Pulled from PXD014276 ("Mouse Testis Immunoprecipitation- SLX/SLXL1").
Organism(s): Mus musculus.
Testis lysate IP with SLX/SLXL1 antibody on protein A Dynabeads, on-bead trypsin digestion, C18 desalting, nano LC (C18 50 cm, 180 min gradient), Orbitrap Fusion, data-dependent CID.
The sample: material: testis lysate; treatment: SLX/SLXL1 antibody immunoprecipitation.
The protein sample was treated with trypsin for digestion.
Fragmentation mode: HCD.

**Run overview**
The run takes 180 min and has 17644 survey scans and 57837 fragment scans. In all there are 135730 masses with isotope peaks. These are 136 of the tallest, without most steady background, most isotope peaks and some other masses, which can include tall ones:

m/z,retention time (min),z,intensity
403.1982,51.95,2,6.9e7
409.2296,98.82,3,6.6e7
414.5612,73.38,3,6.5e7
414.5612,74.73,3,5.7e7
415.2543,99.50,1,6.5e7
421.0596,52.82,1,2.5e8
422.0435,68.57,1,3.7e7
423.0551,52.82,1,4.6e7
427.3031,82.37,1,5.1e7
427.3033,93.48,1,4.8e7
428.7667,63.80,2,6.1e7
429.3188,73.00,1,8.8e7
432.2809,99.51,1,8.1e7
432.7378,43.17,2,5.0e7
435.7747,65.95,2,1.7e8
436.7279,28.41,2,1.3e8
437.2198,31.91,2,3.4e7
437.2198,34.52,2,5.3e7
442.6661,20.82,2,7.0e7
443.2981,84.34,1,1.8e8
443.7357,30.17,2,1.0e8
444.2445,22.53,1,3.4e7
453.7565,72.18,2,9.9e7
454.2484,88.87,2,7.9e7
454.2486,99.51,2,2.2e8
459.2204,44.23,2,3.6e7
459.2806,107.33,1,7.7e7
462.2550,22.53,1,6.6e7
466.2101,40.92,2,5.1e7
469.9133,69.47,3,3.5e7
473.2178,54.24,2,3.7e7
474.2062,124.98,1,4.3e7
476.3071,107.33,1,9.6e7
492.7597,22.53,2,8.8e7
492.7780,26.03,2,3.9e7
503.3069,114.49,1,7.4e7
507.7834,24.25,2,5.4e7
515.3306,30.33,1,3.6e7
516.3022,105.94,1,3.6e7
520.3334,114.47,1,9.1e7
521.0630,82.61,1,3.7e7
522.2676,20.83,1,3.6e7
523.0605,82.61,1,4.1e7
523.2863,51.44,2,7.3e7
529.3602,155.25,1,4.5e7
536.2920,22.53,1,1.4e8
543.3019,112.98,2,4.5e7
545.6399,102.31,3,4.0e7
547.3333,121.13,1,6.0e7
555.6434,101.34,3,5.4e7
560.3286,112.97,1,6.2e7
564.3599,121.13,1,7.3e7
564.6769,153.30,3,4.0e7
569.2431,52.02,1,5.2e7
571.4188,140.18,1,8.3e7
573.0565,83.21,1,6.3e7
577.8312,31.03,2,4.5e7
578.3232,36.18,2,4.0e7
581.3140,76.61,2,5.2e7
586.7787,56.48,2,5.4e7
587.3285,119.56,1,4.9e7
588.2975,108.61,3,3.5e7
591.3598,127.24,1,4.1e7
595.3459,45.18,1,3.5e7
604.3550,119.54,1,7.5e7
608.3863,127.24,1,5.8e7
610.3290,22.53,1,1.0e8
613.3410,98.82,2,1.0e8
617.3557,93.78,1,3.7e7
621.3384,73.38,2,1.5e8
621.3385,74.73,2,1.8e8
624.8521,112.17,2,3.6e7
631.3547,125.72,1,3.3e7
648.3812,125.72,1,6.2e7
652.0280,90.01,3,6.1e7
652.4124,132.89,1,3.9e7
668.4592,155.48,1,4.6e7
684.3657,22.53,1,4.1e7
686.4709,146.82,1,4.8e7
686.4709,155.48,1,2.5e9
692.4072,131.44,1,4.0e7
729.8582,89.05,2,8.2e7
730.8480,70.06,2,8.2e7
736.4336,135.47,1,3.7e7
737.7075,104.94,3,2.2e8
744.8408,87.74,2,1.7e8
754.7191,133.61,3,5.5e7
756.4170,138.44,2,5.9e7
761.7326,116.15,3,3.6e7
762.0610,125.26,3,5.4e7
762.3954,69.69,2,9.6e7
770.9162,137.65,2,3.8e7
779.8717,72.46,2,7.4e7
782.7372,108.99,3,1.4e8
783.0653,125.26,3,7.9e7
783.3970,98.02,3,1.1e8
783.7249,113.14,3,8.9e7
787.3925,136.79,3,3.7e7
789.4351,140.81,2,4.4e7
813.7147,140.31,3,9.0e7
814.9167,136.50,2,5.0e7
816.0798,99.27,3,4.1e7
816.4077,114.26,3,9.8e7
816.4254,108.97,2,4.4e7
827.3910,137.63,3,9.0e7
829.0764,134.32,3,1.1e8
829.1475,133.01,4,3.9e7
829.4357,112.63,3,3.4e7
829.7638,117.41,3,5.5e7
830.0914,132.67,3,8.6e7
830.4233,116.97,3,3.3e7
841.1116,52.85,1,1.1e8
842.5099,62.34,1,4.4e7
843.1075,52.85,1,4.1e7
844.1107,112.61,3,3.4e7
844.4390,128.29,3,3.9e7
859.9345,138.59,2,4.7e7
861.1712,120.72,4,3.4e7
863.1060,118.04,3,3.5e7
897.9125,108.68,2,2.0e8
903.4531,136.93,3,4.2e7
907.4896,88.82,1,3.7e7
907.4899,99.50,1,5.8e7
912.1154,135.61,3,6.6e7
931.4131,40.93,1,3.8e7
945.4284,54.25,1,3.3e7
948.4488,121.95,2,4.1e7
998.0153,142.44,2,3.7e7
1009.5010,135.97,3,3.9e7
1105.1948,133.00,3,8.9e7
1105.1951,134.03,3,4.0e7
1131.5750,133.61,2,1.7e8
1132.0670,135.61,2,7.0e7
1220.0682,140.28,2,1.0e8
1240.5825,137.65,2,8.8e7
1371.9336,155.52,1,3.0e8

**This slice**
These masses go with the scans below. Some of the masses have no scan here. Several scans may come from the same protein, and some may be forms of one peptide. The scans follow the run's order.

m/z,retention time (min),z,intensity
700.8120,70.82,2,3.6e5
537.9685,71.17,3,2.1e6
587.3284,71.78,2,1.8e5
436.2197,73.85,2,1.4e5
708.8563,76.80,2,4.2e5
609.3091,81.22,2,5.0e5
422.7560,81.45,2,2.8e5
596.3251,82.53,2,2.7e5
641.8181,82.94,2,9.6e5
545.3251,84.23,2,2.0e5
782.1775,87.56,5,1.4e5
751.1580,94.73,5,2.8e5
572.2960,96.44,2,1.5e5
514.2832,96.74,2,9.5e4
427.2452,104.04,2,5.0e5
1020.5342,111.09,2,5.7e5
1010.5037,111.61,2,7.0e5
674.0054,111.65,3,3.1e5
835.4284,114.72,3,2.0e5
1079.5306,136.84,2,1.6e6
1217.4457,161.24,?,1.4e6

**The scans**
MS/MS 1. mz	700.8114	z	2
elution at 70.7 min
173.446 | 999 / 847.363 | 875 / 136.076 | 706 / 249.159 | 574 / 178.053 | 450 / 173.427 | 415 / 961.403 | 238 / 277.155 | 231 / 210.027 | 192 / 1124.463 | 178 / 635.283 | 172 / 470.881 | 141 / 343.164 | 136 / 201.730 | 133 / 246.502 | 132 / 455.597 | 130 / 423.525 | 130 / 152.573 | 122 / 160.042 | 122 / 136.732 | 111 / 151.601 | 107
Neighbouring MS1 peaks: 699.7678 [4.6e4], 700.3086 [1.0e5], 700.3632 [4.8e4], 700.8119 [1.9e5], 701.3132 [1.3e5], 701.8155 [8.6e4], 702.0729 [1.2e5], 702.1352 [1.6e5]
Suggested sequence: YLYNPDMDNQK [very likely]
Protein: Ecto-ADP-ribosyltransferase 3 (Art3, Q8R2G4)
Peak labels:
136.076,Imm-Y
249.159,a2
277.155,b2
635.283,y5
847.363,y7
961.403,y8
1124.463,y9

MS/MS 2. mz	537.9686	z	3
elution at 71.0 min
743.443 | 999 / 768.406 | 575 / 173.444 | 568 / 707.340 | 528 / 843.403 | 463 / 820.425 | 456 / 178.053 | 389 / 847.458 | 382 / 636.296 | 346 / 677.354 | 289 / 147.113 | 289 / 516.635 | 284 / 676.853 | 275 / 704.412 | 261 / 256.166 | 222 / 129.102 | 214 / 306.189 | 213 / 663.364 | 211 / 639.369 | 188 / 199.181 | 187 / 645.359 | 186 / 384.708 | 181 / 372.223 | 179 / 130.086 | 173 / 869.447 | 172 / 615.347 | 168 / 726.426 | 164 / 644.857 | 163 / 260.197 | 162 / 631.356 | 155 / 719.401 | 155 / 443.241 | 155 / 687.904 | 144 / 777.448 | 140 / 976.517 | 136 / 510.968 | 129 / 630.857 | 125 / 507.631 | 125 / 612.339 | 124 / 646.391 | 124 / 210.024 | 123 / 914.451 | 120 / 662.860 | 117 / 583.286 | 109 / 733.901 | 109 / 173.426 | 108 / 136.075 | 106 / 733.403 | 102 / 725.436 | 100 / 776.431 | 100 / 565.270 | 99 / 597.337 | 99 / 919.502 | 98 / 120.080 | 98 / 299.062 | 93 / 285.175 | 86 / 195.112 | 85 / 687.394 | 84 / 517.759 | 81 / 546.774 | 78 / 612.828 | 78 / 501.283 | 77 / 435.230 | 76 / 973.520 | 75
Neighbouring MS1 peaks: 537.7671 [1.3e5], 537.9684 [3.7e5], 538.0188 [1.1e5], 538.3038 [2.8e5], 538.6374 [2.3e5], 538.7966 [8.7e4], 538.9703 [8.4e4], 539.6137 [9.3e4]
Suggested sequence: unassigned

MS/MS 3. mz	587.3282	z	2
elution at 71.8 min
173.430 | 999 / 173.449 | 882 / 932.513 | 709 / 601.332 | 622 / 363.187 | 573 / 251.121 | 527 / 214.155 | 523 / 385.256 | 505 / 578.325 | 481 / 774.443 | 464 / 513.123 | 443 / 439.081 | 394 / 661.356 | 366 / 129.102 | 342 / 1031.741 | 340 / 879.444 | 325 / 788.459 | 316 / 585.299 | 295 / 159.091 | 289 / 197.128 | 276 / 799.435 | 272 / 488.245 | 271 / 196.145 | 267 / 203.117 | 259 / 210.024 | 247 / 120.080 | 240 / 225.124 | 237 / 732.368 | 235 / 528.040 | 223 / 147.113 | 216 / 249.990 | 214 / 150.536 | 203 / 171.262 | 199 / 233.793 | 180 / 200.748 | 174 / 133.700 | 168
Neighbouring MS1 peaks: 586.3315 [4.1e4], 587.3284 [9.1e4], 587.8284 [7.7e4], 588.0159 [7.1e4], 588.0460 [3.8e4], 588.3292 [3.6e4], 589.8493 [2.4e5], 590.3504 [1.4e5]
Suggested sequence: QLSALQAVSEK [near certain]
Protein: Uncharacterized protein CXorf49 homolog (Q9D454)
Peak labels:
129.102,y1-H2O
147.113,y1
214.155,a2
225.124,b2-NH3
363.187,y3
578.325,precursor-H2O++
661.356,y6
774.443,y7
932.513,y9

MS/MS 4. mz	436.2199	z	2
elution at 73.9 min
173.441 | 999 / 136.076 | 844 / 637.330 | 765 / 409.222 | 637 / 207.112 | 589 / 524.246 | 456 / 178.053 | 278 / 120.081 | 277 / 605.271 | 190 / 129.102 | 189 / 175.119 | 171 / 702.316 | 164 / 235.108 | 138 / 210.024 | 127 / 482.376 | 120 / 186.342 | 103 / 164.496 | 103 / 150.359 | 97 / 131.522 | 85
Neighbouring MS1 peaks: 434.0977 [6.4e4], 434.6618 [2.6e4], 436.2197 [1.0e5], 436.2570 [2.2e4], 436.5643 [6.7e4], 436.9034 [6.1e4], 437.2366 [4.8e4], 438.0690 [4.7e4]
Suggested sequence: AYIDSFR [toss-up]; FSLDSFR [long shot]
Peak labels (top candidate):
120.081,Imm-F
136.076,Imm-Y
175.119,y1
207.112,a2
235.108,b2
409.222,y3
524.246,y4
637.330,y5

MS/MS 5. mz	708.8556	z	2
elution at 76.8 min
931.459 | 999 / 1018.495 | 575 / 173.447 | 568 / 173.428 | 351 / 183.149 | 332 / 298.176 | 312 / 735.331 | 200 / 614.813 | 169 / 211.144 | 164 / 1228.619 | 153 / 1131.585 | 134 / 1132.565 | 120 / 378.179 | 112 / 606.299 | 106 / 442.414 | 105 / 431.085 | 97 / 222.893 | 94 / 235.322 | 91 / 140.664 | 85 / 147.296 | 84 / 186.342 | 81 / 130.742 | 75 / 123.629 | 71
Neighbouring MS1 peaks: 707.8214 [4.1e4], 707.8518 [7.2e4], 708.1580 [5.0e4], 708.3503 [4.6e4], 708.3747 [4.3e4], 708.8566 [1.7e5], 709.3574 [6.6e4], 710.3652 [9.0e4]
Suggested sequence: no reliable match

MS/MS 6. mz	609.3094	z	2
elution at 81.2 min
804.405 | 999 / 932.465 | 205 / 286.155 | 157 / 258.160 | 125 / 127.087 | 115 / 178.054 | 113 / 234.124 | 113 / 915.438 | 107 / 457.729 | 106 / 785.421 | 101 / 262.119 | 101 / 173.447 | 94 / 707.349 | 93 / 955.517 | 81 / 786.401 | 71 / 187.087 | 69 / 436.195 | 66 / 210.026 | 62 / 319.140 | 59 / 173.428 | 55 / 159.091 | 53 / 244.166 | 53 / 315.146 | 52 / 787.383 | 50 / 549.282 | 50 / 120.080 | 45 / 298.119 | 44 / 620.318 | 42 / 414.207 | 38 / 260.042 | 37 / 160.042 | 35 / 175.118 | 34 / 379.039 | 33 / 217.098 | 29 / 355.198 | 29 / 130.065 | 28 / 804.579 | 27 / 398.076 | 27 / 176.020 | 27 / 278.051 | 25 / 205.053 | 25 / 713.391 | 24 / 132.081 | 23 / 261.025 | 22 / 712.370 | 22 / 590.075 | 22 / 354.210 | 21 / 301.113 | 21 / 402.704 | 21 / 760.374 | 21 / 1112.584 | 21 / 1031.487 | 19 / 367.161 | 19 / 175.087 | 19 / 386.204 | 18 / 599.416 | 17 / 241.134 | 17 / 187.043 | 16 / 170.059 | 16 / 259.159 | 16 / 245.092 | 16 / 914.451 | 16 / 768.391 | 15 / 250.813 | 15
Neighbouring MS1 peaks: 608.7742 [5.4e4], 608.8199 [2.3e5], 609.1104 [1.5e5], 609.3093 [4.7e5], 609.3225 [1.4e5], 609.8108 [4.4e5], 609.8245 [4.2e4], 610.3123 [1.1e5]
Suggested sequence: VWQPSALTC(+57.02)R [near certain]
Protein: Predicted gene, 56924 (Gm56924, A0A8V5KY98)
Peak labels:
159.091,Imm-W
175.118,y1
258.160,a2
286.155,b2
315.146,int. WQ
402.704,y7++
414.207,b3
436.195,y3
457.729,y8-H2O++
549.282,y4
620.318,y5
707.349,y6
786.401,y7-H2O
787.383,y7-NH3
804.405,y7
914.451,y8-H2O
915.438,y8-NH3
932.465,y8

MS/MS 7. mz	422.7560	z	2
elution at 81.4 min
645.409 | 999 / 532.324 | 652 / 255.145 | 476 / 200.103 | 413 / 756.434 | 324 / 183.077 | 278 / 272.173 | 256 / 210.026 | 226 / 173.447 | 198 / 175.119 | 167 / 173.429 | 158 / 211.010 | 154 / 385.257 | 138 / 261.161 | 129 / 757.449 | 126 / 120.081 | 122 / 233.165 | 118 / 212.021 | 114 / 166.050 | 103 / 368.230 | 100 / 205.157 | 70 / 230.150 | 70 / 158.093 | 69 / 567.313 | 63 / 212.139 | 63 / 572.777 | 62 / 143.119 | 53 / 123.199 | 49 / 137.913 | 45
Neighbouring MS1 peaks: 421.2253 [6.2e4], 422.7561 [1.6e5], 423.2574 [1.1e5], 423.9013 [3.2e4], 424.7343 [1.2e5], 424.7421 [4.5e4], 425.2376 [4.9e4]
Suggested sequence: AQLFLPR [near certain]
Protein: Ecto-ADP-ribosyltransferase 3 (Art3, Q8R2G4)
Peak labels:
120.081,Imm-F
158.093,y1-NH3
175.119,y1
183.077,b2-NH3
200.103,b2
233.165,int. LF-CO
255.145,y2-NH3
261.161,int. LF
272.173,y2
368.230,y3-NH3
385.257,y3
532.324,y4
645.409,y5
756.434,y6-NH3

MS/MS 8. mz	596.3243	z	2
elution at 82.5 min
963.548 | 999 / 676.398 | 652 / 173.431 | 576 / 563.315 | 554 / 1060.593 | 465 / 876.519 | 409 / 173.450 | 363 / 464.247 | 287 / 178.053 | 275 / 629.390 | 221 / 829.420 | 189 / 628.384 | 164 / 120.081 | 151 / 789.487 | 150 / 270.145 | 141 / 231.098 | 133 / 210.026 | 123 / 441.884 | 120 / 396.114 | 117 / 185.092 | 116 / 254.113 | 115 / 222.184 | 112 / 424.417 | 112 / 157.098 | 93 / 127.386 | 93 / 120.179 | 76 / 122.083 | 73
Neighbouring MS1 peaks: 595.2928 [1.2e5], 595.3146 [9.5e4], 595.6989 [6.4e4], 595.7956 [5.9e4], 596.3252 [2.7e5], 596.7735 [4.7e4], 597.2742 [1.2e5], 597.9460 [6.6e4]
Suggested sequence: MPSSLLVSTTR [near certain]
Protein: Uncharacterized protein CXorf49 homolog (Q9D454)
Peak labels:
157.098,int. PS-CO
185.092,int. PS
464.247,y4
563.315,y5
676.398,y6
789.487,y7
876.519,y8
963.548,y9
1060.593,y10

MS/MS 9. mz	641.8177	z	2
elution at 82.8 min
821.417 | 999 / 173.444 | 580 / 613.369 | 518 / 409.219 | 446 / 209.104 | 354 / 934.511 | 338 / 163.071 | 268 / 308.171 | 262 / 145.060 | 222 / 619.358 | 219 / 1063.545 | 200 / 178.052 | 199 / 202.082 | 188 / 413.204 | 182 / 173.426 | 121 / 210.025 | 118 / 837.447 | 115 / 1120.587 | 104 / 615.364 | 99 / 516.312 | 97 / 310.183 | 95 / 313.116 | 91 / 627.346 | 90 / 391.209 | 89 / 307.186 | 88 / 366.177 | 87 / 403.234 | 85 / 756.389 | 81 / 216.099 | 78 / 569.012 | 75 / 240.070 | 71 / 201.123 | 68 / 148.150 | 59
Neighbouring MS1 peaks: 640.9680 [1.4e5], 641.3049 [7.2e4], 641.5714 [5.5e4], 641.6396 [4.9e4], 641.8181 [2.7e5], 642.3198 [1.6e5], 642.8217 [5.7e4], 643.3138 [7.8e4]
Suggested sequence: AHVTPLSDLEGSG [near certain]
Protein: Predicted gene, 56924 (Gm56924, A0A8V5KY98)
Peak labels:
145.060,y2-H2O
163.071,y2
201.123,int. VT
202.082,y3-H2O
209.104,b2
308.171,b3
310.183,b6++
391.209,b4-H2O
409.219,b4
413.204,int. PLSD
619.358,b6
821.417,b8
934.511,b9
1063.545,b10

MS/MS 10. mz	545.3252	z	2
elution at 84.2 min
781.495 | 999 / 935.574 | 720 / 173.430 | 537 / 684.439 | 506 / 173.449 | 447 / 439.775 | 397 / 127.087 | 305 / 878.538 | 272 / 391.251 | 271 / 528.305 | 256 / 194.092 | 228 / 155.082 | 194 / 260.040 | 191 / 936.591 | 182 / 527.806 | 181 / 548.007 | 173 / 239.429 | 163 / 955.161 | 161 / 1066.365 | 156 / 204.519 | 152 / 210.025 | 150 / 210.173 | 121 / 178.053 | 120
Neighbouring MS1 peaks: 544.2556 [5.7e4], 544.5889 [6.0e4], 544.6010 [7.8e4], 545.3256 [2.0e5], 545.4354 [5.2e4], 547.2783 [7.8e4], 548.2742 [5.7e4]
Suggested sequence: GPGPPPLLVSR [very likely]
Protein: Peroxisomal ATPase PEX6 (Pex6, Q99LC9)
Peak labels:
127.087,a2
155.082,b2
194.092,b3-H2O
391.251,y7++
439.775,y8++
684.439,y6
781.495,y7
878.538,y8
935.574,y9

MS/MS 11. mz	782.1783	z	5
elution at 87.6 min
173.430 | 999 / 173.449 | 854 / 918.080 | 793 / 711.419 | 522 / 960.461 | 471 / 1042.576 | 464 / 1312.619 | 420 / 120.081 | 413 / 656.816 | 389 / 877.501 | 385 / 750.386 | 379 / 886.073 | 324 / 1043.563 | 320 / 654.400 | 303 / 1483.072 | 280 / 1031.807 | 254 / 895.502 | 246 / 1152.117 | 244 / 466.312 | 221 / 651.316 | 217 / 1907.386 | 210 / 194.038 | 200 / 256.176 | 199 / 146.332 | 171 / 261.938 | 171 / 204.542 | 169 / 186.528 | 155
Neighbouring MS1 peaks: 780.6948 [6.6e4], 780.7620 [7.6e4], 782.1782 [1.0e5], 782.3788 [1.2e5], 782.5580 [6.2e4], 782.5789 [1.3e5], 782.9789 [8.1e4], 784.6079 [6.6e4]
Suggested sequence: RVPLTSGPSFLPSSTC(+57.02)YHSASPQHPC(+57.02)SAASGLWAHR [very likely]
Protein: Predicted gene, 56924 (Gm56924, A0A8V5KY98)
Peak labels:
120.081,b2-NH3++
256.176,b2
466.312,b4
654.400,b6
656.816,y12++
711.419,b7
877.501,b9-H2O
895.502,b9
918.080,y25+++
960.461,y18++
1042.576,b10
1312.619,y12

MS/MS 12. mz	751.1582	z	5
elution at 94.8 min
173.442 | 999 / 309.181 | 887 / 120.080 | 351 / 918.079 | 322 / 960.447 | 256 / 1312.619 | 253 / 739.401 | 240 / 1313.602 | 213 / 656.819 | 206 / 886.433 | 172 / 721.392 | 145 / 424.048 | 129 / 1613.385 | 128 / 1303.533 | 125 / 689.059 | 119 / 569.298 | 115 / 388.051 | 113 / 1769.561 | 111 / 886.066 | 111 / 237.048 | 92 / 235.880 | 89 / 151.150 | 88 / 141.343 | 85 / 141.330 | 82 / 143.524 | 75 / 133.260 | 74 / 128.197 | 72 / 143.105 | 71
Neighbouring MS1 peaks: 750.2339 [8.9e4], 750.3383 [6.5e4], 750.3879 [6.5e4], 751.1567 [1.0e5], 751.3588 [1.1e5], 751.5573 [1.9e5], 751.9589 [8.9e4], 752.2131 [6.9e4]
Suggested sequence: VPLTSGPSFLPSSTC(+57.02)YHSASPQHPC(+57.02)SAASGLWAHR via the M+1 peak [toss-up]
Protein: Predicted gene, 56924 (Gm56924, A0A8V5KY98), if the peptide is right
Peak labels:
120.080,Imm-F
569.298,y4
656.819,y12++
721.392,b8-H2O
739.401,b8
918.079,y25+++
960.447,y18++
1312.619,y12

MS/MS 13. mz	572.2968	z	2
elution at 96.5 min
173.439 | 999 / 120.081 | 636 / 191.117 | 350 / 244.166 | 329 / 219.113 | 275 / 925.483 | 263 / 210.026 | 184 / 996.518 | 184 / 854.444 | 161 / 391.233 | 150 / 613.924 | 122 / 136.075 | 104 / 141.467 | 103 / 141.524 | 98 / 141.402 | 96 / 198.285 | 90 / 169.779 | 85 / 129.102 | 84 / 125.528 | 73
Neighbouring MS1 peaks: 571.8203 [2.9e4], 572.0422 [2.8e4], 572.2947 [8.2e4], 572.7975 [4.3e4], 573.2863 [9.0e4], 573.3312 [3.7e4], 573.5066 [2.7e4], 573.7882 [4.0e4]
Suggested sequence: FAASAGTFFPK [near certain]
Protein: Uncharacterized protein CXorf49 homolog (Q9D454)
Peak labels:
120.081,Imm-F
129.102,y1-H2O
191.117,a2
219.113,b2
244.166,y2
391.233,y3
854.444,y8
925.483,y9
996.518,y10

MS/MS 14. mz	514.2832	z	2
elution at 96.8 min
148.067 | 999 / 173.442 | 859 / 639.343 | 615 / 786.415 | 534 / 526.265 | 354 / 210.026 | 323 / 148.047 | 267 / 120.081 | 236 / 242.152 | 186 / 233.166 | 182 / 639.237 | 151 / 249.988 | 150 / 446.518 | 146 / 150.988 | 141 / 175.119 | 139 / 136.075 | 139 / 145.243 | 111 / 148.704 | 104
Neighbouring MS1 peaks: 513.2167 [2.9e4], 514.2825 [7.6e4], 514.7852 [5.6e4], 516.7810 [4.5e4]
Suggested sequence: GALFLTSYR [near certain]
Protein: Postacrosomal sheath WW domain-binding protein (Wbp2nl, Q9D529)
Peak labels:
120.081,Imm-F
136.075,Imm-Y
175.119,y1
242.152,b3
526.265,y4
639.343,y5
786.415,y6

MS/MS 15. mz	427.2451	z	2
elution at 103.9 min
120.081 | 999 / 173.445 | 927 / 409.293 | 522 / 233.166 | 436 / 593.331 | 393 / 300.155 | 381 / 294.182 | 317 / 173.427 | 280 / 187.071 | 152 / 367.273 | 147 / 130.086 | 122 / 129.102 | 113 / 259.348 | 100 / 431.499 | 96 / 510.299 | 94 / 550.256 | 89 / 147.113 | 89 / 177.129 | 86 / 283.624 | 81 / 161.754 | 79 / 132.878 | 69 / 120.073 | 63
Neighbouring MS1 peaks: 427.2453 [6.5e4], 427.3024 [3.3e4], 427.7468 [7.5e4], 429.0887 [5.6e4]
Suggested sequence: GEIFLFK [very likely]
Protein: Matrix metalloproteinase-25 (Mmp25, Q3U435)
Peak labels:
120.081,Imm-F
129.102,y1-H2O
130.086,y1-NH3
147.113,y1
187.071,b2
294.182,y2
300.155,b3

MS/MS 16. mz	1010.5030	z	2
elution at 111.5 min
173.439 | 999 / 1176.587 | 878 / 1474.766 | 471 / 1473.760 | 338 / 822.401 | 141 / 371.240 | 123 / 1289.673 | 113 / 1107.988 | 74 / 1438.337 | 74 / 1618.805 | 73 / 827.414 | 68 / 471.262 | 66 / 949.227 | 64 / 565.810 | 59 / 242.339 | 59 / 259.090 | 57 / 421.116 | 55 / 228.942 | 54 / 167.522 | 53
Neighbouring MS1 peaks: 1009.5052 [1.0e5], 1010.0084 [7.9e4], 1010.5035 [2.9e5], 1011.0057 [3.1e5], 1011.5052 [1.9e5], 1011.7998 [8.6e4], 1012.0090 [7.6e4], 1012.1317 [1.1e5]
Suggested sequence: LGMTGSPSLPSAVAC(+57.02)GYPVR [very likely]
Protein: Predicted gene, 56924 (Gm56924, A0A8V5KY98)
Peak labels:
371.240,y3
822.401,y7
1176.587,y11
1289.673,y12
1473.760,y14
1474.766,y14 isotope

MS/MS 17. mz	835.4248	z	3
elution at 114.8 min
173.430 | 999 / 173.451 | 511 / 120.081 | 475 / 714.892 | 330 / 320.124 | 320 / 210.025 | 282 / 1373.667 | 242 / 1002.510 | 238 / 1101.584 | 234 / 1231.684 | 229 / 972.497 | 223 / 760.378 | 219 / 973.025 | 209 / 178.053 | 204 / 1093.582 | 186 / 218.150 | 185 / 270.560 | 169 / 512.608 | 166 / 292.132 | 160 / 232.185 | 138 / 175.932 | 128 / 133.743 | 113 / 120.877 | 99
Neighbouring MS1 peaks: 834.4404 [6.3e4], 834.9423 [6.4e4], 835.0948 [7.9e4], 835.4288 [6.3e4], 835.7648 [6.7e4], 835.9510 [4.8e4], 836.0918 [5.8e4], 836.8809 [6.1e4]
Suggested sequence: no peptide assigned

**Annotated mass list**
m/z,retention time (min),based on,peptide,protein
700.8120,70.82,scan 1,YLYNPDMDNQK,Art3
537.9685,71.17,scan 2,unknown,-
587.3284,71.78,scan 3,QLSALQAVSEK,Uncharacterized protein CXorf49 homolog (Q9D454)
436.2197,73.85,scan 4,AYIDSFR (uncertain),-
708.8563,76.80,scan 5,unknown,-
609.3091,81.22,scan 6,VWQPSALTC(+57.02)R,"Predicted gene, 56924 (A0A8V5KY98)"
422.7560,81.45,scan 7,AQLFLPR,Art3
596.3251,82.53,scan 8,MPSSLLVSTTR,Uncharacterized protein CXorf49 homolog (Q9D454)
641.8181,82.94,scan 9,AHVTPLSDLEGSG,"Predicted gene, 56924 (A0A8V5KY98)"
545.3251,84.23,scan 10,GPGPPPLLVSR,Pex6
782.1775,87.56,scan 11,RVPLTSGPSFLPSSTC(+57.02)YHSASPQHPC(+57.02)SAASGLWAHR,"Predicted gene, 56924 (A0A8V5KY98)"
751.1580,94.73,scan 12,VPLTSGPSFLPSSTC(+57.02)YHSASPQHPC(+57.02)SAASGLWAHR via the M+1 peak (uncertain),"Predicted gene, 56924 (A0A8V5KY98), if the peptide is right"
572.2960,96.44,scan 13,FAASAGTFFPK,Uncharacterized protein CXorf49 homolog (Q9D454)
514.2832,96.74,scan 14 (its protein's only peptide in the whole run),GALFLTSYR,Wbp2nl (rests on one peptide)
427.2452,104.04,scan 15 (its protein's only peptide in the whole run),GEIFLFK,Mmp25 (rests on one peptide)
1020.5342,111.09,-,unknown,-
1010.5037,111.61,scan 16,LGMTGSPSLPSAVAC(+57.02)GYPVR,"Predicted gene, 56924 (A0A8V5KY98)"
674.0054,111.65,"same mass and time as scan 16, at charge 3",LGMTGSPSLPSAVAC(+57.02)GYPVR,"Predicted gene, 56924 (A0A8V5KY98)"
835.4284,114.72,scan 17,unknown,-
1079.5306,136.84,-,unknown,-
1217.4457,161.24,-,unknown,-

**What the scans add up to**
- Scans 1 and 7: 2 peptides of Ecto-ADP-ribosyltransferase 3 (Art3, Q8R2G4). These scans cover residues 82-88 and 277-287 of its 371 residues.
- Scans 3, 8 and 13: 3 peptides of Uncharacterized protein CXorf49 homolog (Q9D454). These scans cover residues 148-158, 243-253 and 497-507 of its 513 residues.
- Scans 6, 9, 11 and 16: 4 peptides of Predicted gene, 56924 (Gm56924, A0A8V5KY98). These scans cover residues 12-47, 57-66, 88-107 and 142-154 of its 154 residues. Scan 12 may belong here too.